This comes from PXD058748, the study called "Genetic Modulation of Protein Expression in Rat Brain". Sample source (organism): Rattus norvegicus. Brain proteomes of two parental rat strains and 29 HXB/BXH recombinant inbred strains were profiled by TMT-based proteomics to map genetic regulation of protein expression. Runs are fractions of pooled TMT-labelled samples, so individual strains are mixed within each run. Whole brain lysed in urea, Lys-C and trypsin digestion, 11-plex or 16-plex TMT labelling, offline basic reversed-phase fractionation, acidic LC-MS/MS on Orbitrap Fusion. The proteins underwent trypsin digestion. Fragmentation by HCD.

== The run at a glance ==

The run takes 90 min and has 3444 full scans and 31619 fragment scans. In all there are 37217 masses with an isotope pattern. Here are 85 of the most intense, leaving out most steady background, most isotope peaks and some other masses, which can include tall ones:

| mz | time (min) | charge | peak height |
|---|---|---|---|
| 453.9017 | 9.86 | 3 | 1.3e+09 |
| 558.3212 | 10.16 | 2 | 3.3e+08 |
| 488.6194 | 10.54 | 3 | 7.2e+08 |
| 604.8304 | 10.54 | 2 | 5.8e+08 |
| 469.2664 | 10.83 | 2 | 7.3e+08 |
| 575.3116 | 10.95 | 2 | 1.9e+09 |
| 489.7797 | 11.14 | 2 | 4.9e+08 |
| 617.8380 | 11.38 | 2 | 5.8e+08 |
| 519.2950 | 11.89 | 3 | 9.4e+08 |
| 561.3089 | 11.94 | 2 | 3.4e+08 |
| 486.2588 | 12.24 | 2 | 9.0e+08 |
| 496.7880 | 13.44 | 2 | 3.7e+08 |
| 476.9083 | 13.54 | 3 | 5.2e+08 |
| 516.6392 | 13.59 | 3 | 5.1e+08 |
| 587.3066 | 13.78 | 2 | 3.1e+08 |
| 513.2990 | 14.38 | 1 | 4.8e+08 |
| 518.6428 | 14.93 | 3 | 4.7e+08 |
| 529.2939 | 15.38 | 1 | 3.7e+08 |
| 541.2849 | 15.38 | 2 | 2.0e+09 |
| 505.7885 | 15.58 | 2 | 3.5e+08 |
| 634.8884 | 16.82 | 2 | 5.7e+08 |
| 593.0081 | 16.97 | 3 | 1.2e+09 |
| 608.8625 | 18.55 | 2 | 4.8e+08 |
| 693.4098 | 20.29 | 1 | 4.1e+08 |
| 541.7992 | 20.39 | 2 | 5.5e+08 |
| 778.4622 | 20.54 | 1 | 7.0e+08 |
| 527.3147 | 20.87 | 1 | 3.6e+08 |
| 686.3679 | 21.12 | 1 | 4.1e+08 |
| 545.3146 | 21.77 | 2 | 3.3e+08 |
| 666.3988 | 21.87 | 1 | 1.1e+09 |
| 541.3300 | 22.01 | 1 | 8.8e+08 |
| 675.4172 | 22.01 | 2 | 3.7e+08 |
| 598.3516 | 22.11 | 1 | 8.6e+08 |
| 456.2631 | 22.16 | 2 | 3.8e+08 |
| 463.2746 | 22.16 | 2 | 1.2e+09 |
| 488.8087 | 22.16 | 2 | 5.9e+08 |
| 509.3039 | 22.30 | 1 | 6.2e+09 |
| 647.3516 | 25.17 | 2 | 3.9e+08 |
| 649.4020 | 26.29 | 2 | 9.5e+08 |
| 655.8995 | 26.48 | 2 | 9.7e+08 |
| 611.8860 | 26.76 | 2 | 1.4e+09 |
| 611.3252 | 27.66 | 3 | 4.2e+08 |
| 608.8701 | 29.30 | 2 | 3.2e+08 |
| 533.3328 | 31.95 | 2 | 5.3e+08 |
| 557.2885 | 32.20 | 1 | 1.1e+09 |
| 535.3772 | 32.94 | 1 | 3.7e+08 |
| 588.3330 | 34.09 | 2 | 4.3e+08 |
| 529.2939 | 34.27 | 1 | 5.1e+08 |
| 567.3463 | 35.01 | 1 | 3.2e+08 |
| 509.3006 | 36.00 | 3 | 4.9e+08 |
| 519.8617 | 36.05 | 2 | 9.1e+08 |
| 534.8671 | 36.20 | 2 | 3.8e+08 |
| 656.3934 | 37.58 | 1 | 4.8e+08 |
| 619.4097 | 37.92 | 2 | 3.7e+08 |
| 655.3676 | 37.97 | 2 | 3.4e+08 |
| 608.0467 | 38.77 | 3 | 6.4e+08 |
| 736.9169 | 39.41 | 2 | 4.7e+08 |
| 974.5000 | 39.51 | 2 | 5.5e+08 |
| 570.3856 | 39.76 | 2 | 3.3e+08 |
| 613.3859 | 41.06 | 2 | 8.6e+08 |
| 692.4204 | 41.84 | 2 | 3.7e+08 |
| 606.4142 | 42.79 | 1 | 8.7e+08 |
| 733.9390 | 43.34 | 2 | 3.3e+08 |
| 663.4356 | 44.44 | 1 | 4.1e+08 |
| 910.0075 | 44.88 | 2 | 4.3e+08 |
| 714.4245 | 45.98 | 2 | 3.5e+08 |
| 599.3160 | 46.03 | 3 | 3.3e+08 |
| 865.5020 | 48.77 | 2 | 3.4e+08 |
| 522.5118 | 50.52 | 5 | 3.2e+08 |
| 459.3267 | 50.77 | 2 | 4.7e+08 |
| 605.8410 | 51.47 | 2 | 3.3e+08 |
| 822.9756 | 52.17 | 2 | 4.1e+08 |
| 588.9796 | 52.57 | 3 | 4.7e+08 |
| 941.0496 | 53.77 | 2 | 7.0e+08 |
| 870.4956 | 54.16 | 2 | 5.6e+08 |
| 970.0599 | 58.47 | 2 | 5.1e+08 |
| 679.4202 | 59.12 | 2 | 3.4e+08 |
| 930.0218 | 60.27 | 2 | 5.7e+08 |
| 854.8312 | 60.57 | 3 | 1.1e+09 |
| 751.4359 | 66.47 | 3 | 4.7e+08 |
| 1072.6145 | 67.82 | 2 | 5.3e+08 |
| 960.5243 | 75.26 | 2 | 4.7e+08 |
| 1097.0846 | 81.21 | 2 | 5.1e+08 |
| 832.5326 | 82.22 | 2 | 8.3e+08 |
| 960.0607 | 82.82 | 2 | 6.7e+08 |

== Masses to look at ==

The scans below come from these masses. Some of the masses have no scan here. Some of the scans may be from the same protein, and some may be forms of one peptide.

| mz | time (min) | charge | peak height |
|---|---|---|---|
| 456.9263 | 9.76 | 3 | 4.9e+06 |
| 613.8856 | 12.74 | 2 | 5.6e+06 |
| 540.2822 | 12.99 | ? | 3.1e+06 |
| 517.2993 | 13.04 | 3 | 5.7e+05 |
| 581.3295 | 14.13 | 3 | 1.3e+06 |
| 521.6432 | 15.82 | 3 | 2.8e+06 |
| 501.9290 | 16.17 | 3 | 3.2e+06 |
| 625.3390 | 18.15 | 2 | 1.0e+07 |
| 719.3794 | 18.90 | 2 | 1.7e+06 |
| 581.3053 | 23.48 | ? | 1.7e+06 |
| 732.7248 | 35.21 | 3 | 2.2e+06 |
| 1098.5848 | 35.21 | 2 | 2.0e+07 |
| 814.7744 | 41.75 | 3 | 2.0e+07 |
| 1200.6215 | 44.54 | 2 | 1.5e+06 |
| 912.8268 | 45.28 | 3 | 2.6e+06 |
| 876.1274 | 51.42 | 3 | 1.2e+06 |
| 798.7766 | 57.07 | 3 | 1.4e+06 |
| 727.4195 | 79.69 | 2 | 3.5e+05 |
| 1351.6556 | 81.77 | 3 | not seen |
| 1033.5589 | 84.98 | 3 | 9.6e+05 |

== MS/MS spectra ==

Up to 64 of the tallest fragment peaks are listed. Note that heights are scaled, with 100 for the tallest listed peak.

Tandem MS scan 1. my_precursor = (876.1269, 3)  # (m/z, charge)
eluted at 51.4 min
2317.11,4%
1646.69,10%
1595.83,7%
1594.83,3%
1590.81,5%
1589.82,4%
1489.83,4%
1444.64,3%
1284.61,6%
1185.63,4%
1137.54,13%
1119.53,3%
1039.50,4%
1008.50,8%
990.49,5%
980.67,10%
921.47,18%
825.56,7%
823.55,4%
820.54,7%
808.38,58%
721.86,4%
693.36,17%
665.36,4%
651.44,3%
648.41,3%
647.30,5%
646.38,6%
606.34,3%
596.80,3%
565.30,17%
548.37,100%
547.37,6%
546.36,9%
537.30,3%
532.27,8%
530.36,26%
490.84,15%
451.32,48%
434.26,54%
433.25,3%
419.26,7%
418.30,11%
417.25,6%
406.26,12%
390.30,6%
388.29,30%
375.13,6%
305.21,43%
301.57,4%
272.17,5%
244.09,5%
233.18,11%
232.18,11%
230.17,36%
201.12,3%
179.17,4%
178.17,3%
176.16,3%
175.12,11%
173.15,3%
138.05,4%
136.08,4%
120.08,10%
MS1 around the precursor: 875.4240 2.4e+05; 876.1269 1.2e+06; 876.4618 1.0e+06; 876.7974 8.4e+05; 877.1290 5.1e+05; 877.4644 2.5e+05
Call: (tmtpro)-EMQDLSEFC(cam)SDK(tmtpro)PK(tmtpro), 99%
What each peak is: 548.37 is y2+ | 808.38 is b4+ | 434.26 is b1+ | 451.32 is y1+ | 305.21 is cleaved tag | 530.36 is y2-H2O+ | 921.47 is b5+ | 565.30 is b2+ | 693.36 is b3+ | 490.84 is y3++ | 1137.54 is b7+ | 406.26 is a1+ | 120.08 is imm(F) | 980.67 is y3+ | 1646.69 is b11+ | 1008.50 is b6+ | 375.13 is int(MQD) | 1284.61 is b8+ | 990.49 is b6-H2O+ | 244.09 is int(QD) | 665.36 is a3+ | 1489.83 is y7+ | 201.12 is int(LS) | 1119.53 is b7-H2O+ | 537.30 is a2+ | 1444.64 is b9+

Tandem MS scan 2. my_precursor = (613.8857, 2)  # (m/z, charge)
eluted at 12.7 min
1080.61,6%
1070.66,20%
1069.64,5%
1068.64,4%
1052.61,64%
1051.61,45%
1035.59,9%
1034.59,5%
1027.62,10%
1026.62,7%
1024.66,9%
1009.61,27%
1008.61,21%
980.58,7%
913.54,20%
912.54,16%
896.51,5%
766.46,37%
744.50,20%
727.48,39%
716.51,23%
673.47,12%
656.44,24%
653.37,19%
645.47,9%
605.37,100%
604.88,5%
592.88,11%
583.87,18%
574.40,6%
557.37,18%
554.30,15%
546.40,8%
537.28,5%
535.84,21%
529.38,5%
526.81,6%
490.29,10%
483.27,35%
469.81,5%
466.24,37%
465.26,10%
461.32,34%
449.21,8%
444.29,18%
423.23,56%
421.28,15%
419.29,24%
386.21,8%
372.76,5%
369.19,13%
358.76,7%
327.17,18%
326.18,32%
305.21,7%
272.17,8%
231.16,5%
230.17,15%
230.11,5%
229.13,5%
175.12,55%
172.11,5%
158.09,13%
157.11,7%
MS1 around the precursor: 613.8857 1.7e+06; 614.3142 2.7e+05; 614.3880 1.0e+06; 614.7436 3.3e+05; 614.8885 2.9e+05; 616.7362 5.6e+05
Call: (tmtpro)-RIVAPPGGR, 99%
What each peak is: 605.37 is p-NH3++ | 175.12 is y1+ | 727.48 is b4-NH3+ | 766.46 is y8+ | 466.24 is y5-NH3+ | 483.27 is y5+ | 461.32 is b1+ | 656.44 is b3-NH3+ | 716.51 is a4+ | 744.50 is b4+ | 653.37 is y7+ | 557.37 is b2-NH3+ | 421.28 is b5++ | 554.30 is y6+ | 369.19 is y4-NH3+ | 158.09 is y1-NH3+ | 673.47 is b3+ | 645.47 is a3+ | 546.40 is a2+ | 386.21 is y4+ | 157.11 is y1-H2O+ | 305.21 is cleaved tag | 574.40 is b2+ | 604.88 is p-H2O++ | 537.28 is y6-NH3+ | 469.81 is b6++ | 372.76 is b4++

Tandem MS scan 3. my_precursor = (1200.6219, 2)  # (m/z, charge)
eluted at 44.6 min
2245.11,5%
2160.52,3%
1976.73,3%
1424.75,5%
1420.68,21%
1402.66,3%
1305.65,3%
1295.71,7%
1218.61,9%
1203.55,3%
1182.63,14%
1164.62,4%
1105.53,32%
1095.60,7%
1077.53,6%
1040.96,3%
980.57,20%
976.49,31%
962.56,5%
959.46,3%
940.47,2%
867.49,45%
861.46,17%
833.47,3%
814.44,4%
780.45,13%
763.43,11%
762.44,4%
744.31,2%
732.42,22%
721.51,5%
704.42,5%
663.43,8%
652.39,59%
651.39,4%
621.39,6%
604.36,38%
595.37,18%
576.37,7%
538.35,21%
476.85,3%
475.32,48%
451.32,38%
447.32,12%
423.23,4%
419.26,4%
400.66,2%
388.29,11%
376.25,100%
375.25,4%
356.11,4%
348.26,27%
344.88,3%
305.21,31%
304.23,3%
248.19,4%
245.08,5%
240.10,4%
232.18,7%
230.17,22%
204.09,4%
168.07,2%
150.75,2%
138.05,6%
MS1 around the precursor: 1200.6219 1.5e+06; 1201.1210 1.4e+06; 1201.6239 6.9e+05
Call: (tmtpro)-AVEQEDELSDISQGGSK(tmtpro), 99%
What each peak is: 376.25 is b1+ | 652.39 is y4+ | 475.32 is b2+ | 867.49 is y6+ | 604.36 is b3+ | 451.32 is y1+ | 1105.53 is b7+ | 976.49 is b6+ | 305.21 is cleaved tag | 348.26 is a1+ | 732.42 is b4+ | 538.35 is y2+ | 1420.68 is b10+ | 980.57 is y7+ | 595.37 is y3+ | 861.46 is b5+ | 1182.63 is y9+ | 780.45 is y5+ | 447.32 is a2+ | 763.43 is y5-NH3+ | 1218.61 is b8+ | 1295.71 is y10+ | 1095.60 is y8+ | 576.37 is a3+ | 1077.53 is a7+ | 1424.75 is y11+ | 962.56 is y7-H2O+ | 245.08 is int(ED) | 704.42 is a4+ | 1164.62 is y9-H2O+ | 762.44 is y5-H2O+ | 1402.66 is b10-H2O+ | 833.47 is a5+ | 1305.65 is b9+ | 959.46 is b6-NH3+

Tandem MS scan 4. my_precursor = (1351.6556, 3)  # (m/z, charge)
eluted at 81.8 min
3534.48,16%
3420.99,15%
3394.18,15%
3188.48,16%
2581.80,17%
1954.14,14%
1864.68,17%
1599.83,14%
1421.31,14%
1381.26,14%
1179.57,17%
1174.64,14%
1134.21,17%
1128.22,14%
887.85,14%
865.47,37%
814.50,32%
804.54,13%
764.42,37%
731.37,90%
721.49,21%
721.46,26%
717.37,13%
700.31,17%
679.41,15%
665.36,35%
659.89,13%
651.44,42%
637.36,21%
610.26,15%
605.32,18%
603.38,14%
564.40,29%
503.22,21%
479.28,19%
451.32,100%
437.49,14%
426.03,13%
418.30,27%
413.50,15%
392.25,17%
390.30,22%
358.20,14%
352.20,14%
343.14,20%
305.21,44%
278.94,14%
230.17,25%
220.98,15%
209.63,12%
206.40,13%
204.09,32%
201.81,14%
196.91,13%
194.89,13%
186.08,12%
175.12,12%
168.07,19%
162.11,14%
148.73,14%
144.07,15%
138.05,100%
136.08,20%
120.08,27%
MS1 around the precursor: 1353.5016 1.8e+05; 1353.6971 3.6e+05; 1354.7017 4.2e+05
Call: (tmtpro)-SSWVM(ox)TC(cam)AYAPSGNFVAC(cam)GGLDNIC(cam)SIYSLK(tmtpro), 90%
What each peak is: 451.32 is y1+ | 305.21 is cleaved tag | 651.44 is y3+ | 764.42 is b4+ | 665.36 is b3+ | 814.50 is y4+ | 564.40 is y2+ | 120.08 is imm(F) | 637.36 is a3+ | 503.22 is int(PSGNF) | 136.08 is imm(Y) | 479.28 is b2+ | 392.25 is b1+ | 1179.57 is b8-CH4SO+ | 1174.64 is y7+

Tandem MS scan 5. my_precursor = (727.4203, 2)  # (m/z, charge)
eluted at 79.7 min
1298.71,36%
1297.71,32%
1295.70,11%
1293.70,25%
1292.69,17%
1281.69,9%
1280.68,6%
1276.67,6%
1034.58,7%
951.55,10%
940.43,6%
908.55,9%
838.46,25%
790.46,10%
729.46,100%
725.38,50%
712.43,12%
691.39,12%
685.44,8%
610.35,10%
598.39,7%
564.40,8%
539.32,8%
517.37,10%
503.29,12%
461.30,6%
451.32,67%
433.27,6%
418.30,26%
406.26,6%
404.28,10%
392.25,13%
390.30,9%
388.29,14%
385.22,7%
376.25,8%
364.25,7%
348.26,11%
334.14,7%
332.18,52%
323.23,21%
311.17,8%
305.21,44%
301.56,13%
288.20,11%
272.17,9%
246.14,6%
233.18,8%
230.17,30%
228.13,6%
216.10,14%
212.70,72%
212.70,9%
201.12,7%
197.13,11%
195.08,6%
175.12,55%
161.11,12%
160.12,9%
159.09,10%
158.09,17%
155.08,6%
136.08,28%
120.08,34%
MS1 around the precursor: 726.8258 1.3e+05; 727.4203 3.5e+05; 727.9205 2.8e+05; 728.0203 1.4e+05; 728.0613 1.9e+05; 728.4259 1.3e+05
Call: (tmtpro)-SFADLITNLR, 99%
What each peak is: 729.46 is y6+ | 175.12 is y1+ | 725.38 is b4+ | 305.21 is cleaved tag | 120.08 is imm(F) | 838.46 is b5+ | 158.09 is y1-NH3+ | 392.25 is b1+ | 503.29 is y4+ | 712.43 is y6-NH3+ | 288.20 is y2+ | 951.55 is b6+ | 610.35 is b3+ | 539.32 is b2+ | 385.22 is y3-NH3+ | 334.14 is int(FAD) | 364.25 is a1+ | 1034.58 is b7-H2O+

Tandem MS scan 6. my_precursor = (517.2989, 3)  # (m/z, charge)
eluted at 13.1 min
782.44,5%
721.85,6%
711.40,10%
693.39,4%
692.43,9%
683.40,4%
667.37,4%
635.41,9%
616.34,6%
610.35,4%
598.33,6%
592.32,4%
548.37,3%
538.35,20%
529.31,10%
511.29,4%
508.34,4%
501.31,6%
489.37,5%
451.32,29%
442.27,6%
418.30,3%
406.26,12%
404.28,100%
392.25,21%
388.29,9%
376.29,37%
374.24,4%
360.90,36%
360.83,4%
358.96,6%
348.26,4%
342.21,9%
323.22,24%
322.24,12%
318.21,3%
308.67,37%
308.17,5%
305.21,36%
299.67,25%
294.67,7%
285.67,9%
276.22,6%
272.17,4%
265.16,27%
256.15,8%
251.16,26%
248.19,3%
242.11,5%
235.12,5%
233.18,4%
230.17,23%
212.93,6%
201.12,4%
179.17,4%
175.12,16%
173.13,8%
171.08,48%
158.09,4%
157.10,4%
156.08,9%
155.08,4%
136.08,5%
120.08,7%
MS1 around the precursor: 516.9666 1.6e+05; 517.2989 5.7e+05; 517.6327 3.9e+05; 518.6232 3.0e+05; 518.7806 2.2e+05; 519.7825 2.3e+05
Call: (tmtpro)-SHSLEGPSK(tmtpro), 99%
What each peak is: 308.67 is b3++ | 305.21 is cleaved tag | 451.32 is y1+ | 265.16 is b2++ | 299.67 is b3-H2O++ | 392.25 is b1+ | 538.35 is y2+ | 529.31 is b2+ | 635.41 is y3+ | 692.43 is y4+ | 256.15 is b2-H2O++ | 616.34 is b3+ | 598.33 is b3-H2O+ | 501.31 is a2+ | 242.11 is int(GPS) | 511.29 is y7++ | 318.21 is y3++

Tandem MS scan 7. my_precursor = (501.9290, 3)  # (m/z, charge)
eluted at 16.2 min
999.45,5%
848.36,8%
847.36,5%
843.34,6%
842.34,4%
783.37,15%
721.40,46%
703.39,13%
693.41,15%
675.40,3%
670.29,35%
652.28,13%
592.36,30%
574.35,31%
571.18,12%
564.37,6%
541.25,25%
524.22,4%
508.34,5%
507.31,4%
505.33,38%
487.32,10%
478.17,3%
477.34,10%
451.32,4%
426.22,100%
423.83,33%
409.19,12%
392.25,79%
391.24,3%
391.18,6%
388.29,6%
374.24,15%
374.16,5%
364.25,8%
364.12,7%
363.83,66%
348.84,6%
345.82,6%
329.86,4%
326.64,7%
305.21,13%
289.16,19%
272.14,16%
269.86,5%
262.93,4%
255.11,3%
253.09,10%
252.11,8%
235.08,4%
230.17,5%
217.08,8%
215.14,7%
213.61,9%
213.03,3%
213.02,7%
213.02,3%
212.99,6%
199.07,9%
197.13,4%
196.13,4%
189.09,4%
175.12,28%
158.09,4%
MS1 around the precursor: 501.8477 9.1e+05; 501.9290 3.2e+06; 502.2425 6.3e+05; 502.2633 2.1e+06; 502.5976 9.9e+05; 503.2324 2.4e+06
Call: (tmtpro)-SISEIEDHNR, 99%
What each peak is: 426.22 is y3+ | 392.25 is b1+ | 721.40 is b4+ | 505.33 is b2+ | 670.29 is y5+ | 574.35 is b3-H2O+ | 592.36 is b3+ | 175.12 is y1+ | 541.25 is y4+ | 289.16 is y2+ | 272.14 is y2-NH3+ | 783.37 is y6+ | 693.41 is a4+ | 305.21 is cleaved tag | 652.28 is y5-H2O+ | 703.39 is b4-H2O+ | 409.19 is y3-NH3+ | 477.34 is a2+ | 253.09 is int(DH) | 487.32 is b2-H2O+ | 199.07 is int(SE-H2O) | 213.61 is y3++ | 252.11 is int(HN) | 364.25 is a1+ | 217.08 is int(SE) | 326.64 is y5-H2O++ | 564.37 is a3+ | 999.45 is y8+ | 524.22 is y4-NH3+ | 158.09 is y1-NH3+ | 189.09 is int(SE-CO)

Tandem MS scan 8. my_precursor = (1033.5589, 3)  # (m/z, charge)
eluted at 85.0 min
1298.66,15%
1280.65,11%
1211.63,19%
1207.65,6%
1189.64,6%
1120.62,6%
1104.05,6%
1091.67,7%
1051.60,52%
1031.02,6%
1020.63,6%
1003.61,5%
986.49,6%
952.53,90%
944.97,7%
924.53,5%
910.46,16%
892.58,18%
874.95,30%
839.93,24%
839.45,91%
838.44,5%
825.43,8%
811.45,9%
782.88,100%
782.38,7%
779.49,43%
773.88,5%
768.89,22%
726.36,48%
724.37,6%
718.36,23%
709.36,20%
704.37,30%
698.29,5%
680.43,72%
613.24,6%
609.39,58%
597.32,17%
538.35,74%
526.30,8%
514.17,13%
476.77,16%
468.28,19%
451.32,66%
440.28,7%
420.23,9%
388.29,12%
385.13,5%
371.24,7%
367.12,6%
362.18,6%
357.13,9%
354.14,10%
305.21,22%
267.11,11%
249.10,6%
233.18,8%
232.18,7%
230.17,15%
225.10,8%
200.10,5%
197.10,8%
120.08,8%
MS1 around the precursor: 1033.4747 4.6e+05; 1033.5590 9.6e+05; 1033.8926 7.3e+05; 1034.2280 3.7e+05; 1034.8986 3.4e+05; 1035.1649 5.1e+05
Call: (tmtpro)-YEELIVC(cam)SHEIAASTAQLVAASK(tmtpro), 99%
What each peak is: 782.88 is b10++ | 839.45 is b4+ | 952.53 is b5+ | 538.35 is y2+ | 680.43 is y4+ | 451.32 is y1+ | 609.39 is y3+ | 1051.60 is b6+ | 726.36 is b3+ | 779.49 is y5+ | 874.95 is b12++ | 718.36 is b9++ | 305.21 is cleaved tag | 709.36 is b9-H2O++ | 1211.63 is b7+ | 468.28 is b1+ | 892.58 is y6+ | 597.32 is b2+ | 910.46 is b13++ | 1298.66 is b8+ | 514.17 is int(C(cam)SHE) | 267.11 is int(HE) | 1280.65 is b8-H2O+ | 354.14 is int(SHE) | 811.45 is a4+ | 225.10 is int(SH) | 197.10 is int(SH-CO) | 1091.67 is y8+ | 440.28 is a1+ | 944.97 is b14-H2O++ | 1020.63 is y7+ | 249.10 is int(HE-H2O) | 1104.05 is b17++ | 1031.02 is b16-H2O++ | 367.12 is int(C(cam)SH-H2O) | 924.53 is a5+ | 385.13 is int(C(cam)SH) | 773.88 is b10-H2O++ | 1003.61 is y7-NH3+ | 200.10 is int(AQ)

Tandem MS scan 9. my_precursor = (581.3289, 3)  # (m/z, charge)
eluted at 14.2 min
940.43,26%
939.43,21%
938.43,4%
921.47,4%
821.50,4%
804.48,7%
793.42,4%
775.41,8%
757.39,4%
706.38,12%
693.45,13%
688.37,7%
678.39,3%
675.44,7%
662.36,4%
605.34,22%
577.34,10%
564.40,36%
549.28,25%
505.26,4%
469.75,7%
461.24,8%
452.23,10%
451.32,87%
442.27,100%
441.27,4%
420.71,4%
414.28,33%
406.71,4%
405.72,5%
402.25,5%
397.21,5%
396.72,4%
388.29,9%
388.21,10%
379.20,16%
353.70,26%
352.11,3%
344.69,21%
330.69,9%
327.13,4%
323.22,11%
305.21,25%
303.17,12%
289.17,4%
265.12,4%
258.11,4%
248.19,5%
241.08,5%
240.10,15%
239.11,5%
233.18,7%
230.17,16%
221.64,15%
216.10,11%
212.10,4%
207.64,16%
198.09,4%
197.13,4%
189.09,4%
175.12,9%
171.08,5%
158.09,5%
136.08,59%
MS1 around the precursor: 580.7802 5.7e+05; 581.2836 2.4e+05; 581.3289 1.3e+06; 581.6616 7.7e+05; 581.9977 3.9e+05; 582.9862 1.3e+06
Call: (tmtpro)-HYTSQQELK(tmtpro), 99%
What each peak is: 442.27 is b1+ | 451.32 is y1+ | 136.08 is imm(Y) | 564.40 is y2+ | 414.28 is a1+ | 353.70 is b3++ | 305.21 is cleaved tag | 605.34 is b2+ | 344.69 is b3-H2O++ | 221.64 is b1++ | 240.10 is int(QE-H2O) | 693.45 is y3+ | 303.17 is b2++ | 706.38 is b3+ | 216.10 is int(SQ) | 452.23 is b5-H2O++ | 577.34 is a2+ | 388.21 is b4-H2O++ | 461.24 is b5++ | 775.41 is b4-H2O+ | 804.48 is y4-NH3+ | 688.37 is b3-H2O+ | 675.44 is y3-H2O+ | 397.21 is b4++ | 171.08 is int(TS-H2O) | 402.25 is y4-H2O++ | 921.47 is b5+ | 265.12 is int(YT) | 198.09 is int(SQ-H2O) | 189.09 is int(TS) | 793.42 is b4+ | 258.11 is int(QE) | 821.50 is y4+ | 678.39 is a3+

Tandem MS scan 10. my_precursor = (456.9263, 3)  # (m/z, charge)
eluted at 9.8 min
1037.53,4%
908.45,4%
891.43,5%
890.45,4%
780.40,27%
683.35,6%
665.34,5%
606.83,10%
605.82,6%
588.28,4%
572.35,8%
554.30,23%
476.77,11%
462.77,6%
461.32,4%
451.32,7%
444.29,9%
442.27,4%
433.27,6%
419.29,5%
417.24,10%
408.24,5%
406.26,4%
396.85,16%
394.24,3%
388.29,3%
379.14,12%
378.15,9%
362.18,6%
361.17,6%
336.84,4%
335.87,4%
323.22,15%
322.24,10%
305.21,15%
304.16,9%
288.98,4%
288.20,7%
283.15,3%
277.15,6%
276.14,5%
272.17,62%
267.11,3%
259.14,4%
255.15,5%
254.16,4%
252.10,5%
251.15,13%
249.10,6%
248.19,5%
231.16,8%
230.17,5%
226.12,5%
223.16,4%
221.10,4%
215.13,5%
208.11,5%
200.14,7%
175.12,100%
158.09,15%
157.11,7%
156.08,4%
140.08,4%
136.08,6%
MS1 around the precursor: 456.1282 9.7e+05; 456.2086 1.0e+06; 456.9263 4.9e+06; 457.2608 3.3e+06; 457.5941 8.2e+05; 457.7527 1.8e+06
Call: (tmtpro)-RQPEHLER, 99%
What each peak is: 175.12 is y1+ | 780.40 is y6+ | 554.30 is y4+ | 305.21 is cleaved tag | 158.09 is y1-NH3+ | 251.15 is int(HL) | 476.77 is b5++ | 417.24 is y3+ | 304.16 is y2+ | 572.35 is b2-NH3+ | 231.16 is b1++ | 157.11 is y1-H2O+ | 249.10 is int(EH-H2O) | 683.35 is y5+ | 226.12 is int(QP) | 891.43 is y7-NH3+ | 665.34 is y5-H2O+ | 408.24 is b4++ | 461.32 is b1+ | 223.16 is int(HL-CO) | 908.45 is y7+ | 890.45 is y7-H2O+ | 267.11 is int(EH)

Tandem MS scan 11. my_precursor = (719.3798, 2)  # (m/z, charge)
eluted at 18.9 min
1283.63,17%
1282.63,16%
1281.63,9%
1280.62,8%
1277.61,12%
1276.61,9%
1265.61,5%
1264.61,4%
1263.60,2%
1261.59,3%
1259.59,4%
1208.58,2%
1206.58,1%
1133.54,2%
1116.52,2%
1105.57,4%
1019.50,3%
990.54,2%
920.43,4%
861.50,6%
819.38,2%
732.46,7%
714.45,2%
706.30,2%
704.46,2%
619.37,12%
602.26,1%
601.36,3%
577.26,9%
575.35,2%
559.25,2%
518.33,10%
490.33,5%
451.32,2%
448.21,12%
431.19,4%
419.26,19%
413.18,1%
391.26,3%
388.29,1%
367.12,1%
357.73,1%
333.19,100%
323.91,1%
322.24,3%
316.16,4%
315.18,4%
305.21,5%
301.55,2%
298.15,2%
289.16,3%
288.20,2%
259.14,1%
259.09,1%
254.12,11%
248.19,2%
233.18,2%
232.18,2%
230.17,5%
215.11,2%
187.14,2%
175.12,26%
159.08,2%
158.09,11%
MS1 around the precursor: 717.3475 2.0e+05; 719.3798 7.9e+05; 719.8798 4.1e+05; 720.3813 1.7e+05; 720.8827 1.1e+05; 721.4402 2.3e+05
Call: (tmtpro)-NVTLEEDGTR, 99%
What each peak is: 333.19 is y3+ | 175.12 is y1+ | 419.26 is b1+ | 448.21 is y4+ | 619.37 is b3+ | 158.09 is y1-NH3+ | 518.33 is b2+ | 577.26 is y5+ | 732.46 is b4+ | 861.50 is b5+ | 305.21 is cleaved tag | 490.33 is a2+ | 316.16 is y3-NH3+ | 920.43 is y8+ | 315.18 is y3-H2O+ | 1105.57 is b7+ | 431.19 is y4-NH3+ | 391.26 is a1+ | 601.36 is b3-H2O+ | 1019.50 is y9+ | 706.30 is y6+ | 819.38 is y7+ | 714.45 is b4-H2O+ | 990.54 is b6+ | 704.46 is a4+ | 559.25 is y5-H2O+ | 159.08 is int(GT) | 259.14 is y2-NH3+ | 259.09 is int(EE)

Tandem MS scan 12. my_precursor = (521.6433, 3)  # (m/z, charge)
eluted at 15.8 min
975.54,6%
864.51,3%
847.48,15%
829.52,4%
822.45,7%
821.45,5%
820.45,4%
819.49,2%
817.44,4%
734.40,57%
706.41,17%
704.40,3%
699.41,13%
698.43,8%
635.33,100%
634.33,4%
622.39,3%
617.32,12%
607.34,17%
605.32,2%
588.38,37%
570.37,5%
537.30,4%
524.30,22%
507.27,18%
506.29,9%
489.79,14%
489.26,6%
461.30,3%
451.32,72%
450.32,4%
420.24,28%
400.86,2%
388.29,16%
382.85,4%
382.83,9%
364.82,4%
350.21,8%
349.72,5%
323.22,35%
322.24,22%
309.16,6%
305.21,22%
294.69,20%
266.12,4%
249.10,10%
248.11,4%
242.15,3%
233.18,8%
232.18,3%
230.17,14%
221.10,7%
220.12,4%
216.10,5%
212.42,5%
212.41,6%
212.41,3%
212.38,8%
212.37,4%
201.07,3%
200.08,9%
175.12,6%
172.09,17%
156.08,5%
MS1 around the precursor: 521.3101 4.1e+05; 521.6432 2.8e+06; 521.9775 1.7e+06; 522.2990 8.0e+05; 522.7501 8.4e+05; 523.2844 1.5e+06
Call: (tmtpro)-DSQVLQHK(tmtpro), 99%
What each peak is: 635.33 is b3+ | 451.32 is y1+ | 734.40 is b4+ | 588.38 is y2+ | 420.24 is b1+ | 305.21 is cleaved tag | 294.69 is y2++ | 507.27 is b2+ | 607.34 is a3+ | 706.41 is a4+ | 847.48 is b5+ | 699.41 is y3-NH3+ | 617.32 is b3-H2O+ | 350.21 is y3-NH3++ | 698.43 is y3-H2O+ | 975.54 is b6+ | 489.26 is b2-H2O+ | 216.10 is int(SQ) | 570.37 is y2-H2O+ | 266.12 is int(QH) | 829.52 is y4+ | 242.15 is int(LQ) | 819.49 is a5+

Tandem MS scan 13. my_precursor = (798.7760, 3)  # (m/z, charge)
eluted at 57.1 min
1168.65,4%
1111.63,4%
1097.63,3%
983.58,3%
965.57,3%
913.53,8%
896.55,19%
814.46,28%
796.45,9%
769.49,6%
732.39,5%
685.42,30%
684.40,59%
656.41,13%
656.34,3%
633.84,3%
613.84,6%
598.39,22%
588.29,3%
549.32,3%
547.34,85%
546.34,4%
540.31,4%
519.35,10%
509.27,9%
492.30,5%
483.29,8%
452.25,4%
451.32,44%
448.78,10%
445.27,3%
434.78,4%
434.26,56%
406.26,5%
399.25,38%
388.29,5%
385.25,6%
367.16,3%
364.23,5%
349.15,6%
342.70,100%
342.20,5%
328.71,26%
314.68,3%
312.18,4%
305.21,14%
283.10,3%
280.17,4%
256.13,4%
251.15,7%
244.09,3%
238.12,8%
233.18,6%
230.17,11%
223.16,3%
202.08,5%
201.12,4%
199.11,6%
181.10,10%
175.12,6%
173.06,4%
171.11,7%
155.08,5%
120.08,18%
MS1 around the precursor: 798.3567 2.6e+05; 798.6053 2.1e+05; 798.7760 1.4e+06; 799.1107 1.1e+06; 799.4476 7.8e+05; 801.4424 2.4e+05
Call: (tmtpro)-EIHLVSNEGPTVESFK(tmtpro), 99%
What each peak is: 342.70 is b3++ | 547.34 is b2+ | 684.40 is b3+ | 434.26 is b1+ | 451.32 is y1+ | 399.25 is b4++ | 685.42 is y3+ | 814.46 is y4+ | 598.39 is y2+ | 896.55 is b5+ | 120.08 is imm(F) | 305.21 is cleaved tag | 656.41 is a3+ | 181.10 is int(PT-H2O) | 448.78 is b5++ | 519.35 is a2+ | 796.45 is y4-H2O+ | 238.12 is int(GPT-H2O) | 913.53 is y5+ | 483.29 is b6-H2O++ | 171.11 is int(PT-CO) | 251.15 is int(IH) | 199.11 is int(PT) | 613.84 is b8++ | 406.26 is a1+ | 364.23 is int(IHL) | 202.08 is int(SN) | 492.30 is b6++ | 732.39 is b11-H2O++ | 155.08 is int(GP) | 256.13 is int(GPT) | 201.12 is int(TV) | 1111.63 is y7+ | 540.31 is b7-H2O++ | 1168.65 is y8+ | 244.09 is int(NE) | 549.32 is b7++ | 223.16 is int(IH-CO) | 965.57 is b6-H2O+ | 983.58 is b6+ | 1097.63 is b7+ | 633.84 is b9-NH3++

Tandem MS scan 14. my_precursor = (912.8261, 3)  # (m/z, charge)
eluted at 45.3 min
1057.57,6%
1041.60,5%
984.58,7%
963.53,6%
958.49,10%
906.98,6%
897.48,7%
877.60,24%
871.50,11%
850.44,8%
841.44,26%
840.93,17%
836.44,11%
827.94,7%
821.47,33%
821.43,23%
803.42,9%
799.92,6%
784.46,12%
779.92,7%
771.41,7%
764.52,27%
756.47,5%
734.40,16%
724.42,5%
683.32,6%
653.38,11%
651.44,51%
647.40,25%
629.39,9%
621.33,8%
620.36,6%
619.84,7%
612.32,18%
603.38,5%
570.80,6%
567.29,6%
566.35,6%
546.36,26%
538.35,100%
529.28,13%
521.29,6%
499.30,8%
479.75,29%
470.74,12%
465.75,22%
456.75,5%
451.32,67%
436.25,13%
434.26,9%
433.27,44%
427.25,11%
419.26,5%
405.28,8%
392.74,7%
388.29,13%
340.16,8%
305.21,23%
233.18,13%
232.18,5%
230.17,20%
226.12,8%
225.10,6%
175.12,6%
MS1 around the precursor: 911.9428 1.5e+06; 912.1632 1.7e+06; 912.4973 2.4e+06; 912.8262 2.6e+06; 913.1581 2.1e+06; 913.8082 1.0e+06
Call: (tmtpro)-ESVNSHVTTLGPQNFPASDK(tmtpro), 90%
What each peak is: 451.32 is y1+ | 821.47 is y5+ | 479.75 is b6++ | 821.43 is b5+ | 305.21 is cleaved tag | 734.40 is b4+ | 529.28 is b7++ | 470.74 is b6-H2O++ | 653.38 is y3+ | 958.49 is b6+ | 803.42 is b5-H2O+ | 434.26 is b1+ | 621.33 is b9-H2O++ | 340.16 is int(PQN) | 827.94 is b13++ | 521.29 is b2+ | 1057.57 is b7+ | 570.80 is b8-H2O++ | 566.35 is y2+ | 620.36 is b3+ | 724.42 is y4+

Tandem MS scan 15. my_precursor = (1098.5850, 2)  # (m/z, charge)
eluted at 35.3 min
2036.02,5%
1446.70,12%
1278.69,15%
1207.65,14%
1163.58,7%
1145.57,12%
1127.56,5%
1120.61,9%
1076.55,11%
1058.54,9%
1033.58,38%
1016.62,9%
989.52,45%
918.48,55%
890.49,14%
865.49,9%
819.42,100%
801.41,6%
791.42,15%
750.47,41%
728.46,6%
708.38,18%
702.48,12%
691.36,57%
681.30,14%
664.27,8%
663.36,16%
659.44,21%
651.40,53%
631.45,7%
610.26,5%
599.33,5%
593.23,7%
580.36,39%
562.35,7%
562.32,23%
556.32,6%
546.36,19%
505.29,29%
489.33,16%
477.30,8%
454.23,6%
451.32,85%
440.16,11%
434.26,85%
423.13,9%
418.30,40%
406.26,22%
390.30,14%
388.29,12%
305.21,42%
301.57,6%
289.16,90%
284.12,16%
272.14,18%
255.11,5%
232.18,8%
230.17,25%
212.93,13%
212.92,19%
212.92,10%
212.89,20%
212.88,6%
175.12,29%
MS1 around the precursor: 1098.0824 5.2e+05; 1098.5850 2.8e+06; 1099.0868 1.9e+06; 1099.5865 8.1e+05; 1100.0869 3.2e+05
Call: (tmtpro)-EAGEQVASSPADVAEK(tmtpro), 99%
What each peak is: 819.42 is b5+ | 451.32 is y1+ | 434.26 is b1+ | 691.36 is b4+ | 918.48 is b6+ | 651.40 is y3+ | 989.52 is b7+ | 305.21 is cleaved tag | 750.47 is y4+ | 580.36 is y2+ | 1033.58 is y7+ | 505.29 is b2+ | 562.32 is b3+ | 406.26 is a1+ | 284.12 is int(PAD) | 663.36 is a4+ | 791.42 is a5+ | 1278.69 is y10+ | 1207.65 is y9+ | 890.49 is a6+ | 1446.70 is b12+ | 1145.57 is b9-H2O+ | 1076.55 is b8+ | 1058.54 is b8-H2O+ | 1120.61 is y8+ | 865.49 is y5+ | 477.30 is a2+ | 562.35 is y2-H2O+ | 1163.58 is b9+ | 801.41 is b5-H2O+ | 454.23 is int(PADVA)

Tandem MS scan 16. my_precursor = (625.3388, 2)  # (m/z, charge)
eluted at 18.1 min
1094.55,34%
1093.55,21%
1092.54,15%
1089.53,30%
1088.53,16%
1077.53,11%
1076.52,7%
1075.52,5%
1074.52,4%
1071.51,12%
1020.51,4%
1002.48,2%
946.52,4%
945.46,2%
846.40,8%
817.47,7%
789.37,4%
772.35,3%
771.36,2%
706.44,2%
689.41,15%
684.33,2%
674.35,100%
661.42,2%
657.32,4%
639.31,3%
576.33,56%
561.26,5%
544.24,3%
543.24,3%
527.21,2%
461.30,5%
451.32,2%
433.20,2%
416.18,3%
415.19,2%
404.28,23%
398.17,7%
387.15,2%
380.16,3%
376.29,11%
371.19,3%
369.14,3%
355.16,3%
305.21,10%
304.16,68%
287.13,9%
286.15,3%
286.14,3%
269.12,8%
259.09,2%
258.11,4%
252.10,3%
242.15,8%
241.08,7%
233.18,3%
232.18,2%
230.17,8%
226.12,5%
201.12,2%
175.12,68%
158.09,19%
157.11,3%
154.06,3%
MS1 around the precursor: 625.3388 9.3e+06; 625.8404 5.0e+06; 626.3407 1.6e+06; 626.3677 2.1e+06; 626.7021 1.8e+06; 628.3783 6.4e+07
Call: (tmtpro)-VGDLQEER, 99%
What each peak is: 674.35 is y5+ | 175.12 is y1+ | 304.16 is y2+ | 576.33 is b3+ | 404.28 is b1+ | 158.09 is y1-NH3+ | 689.41 is b4+ | 376.29 is a1+ | 305.21 is cleaved tag | 287.13 is y2-NH3+ | 242.15 is int(LQ) | 846.40 is y7+ | 241.08 is int(EE-H2O) | 817.47 is b5+ | 461.30 is b2+ | 561.26 is y4+ | 657.32 is y5-NH3+ | 946.52 is b6+ | 258.11 is int(QE) | 789.37 is y6+ | 286.15 is y2-H2O+ | 544.24 is y4-NH3+ | 157.11 is y1-H2O+ | 371.19 is int(LQE) | 286.14 is int(GDL) | 772.35 is y6-NH3+ | 416.18 is y3-NH3+ | 369.14 is int(QEE-H2O) | 433.20 is y3+ | 771.36 is y6-H2O+ | 259.09 is int(EE) | 387.15 is int(QEE) | 661.42 is a4+ | 415.19 is y3-H2O+

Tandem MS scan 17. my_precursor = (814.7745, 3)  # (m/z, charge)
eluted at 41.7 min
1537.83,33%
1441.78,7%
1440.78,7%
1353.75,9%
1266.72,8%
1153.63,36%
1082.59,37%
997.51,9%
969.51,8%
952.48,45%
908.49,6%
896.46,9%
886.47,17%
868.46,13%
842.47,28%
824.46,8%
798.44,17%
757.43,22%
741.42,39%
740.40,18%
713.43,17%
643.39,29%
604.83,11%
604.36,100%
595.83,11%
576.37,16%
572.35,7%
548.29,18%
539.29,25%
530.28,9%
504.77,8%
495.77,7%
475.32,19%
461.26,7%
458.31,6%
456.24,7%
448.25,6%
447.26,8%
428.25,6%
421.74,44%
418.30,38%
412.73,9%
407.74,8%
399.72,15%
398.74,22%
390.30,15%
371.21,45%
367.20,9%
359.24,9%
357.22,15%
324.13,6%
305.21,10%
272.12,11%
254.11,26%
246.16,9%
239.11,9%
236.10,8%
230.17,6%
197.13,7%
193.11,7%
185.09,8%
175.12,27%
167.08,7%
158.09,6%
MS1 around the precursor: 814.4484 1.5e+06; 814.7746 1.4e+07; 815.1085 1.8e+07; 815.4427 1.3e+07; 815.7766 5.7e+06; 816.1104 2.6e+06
Call: (ac)-PIRVAGSTSLELFNTEPSGIRR, 55%
What each peak is: 1153.63 is b11+ | 175.12 is y1+ | 412.73 is b8++ | 246.16 is b4-NH3++ | 824.46 is b8+ | 1266.72 is b12+ | 456.24 is b9++ | 158.09 is y1-NH3+

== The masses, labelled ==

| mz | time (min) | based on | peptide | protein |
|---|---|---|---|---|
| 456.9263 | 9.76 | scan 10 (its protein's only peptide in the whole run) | (tmtpro)-RQPEHLER | Vasp (rests on one peptide) |
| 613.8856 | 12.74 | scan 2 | (tmtpro)-RIVAPPGGR | Dpysl2 (or a close relative) |
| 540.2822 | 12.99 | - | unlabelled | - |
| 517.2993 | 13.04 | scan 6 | (tmtpro)-SHSLEGPSK(tmtpro) | Dlgap1 |
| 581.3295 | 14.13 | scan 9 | (tmtpro)-HYTSQQELK(tmtpro) | Dlgap1 |
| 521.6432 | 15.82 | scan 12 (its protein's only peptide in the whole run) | (tmtpro)-DSQVLQHK(tmtpro) | Rictor (rests on one peptide) |
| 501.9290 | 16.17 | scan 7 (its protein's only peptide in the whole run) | (tmtpro)-SISEIEDHNR | Mtcl1 (rests on one peptide) |
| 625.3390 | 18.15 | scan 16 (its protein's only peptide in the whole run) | (tmtpro)-VGDLQEER | Acsf3 (rests on one peptide) |
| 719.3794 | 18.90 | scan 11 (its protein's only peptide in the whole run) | (tmtpro)-NVTLEEDGTR | Neurl4 (rests on one peptide) |
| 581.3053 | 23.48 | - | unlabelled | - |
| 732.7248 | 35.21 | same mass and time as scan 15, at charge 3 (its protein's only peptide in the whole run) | (tmtpro)-EAGEQVASSPADVAEK(tmtpro) | Hibadh (rests on one peptide) |
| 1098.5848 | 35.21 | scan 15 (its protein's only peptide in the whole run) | (tmtpro)-EAGEQVASSPADVAEK(tmtpro) | Hibadh (rests on one peptide) |
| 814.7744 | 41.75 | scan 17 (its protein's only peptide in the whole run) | (ac)-PIRVAGSTSLELFNTEPSGIRR (uncertain) | Pacsin3, if the peptide is right (rests on one peptide) |
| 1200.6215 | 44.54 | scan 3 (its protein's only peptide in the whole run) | (tmtpro)-AVEQEDELSDISQGGSK(tmtpro) | Spag9 (rests on one peptide) |
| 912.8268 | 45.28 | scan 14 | (tmtpro)-ESVNSHVTTLGPQNFPASDK(tmtpro) | Dnajc10 |
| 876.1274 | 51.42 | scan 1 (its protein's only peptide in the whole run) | (tmtpro)-EMQDLSEFC(cam)SDK(tmtpro)PK(tmtpro) | Ccdc47 (rests on one peptide) |
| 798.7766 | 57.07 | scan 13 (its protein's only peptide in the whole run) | (tmtpro)-EIHLVSNEGPTVESFK(tmtpro) | Parp9 (rests on one peptide) |
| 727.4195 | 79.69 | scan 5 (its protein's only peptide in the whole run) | (tmtpro)-SFADLITNLR | Abcc4 (rests on one peptide) |
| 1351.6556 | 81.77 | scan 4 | (tmtpro)-SSWVM(ox)TC(cam)AYAPSGNFVAC(cam)GGLDNIC(cam)SIYSLK(tmtpro) | Gnb2 |
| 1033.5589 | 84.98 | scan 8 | (tmtpro)-YEELIVC(cam)SHEIAASTAQLVAASK(tmtpro) | Hip1r |

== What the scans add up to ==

- Scans 6 and 9: 2 peptides of DLG associated protein 1 (Dlgap1, A0A0G2K6T7). These scans cover residues 74-82 and 152-160 of its 992 residues.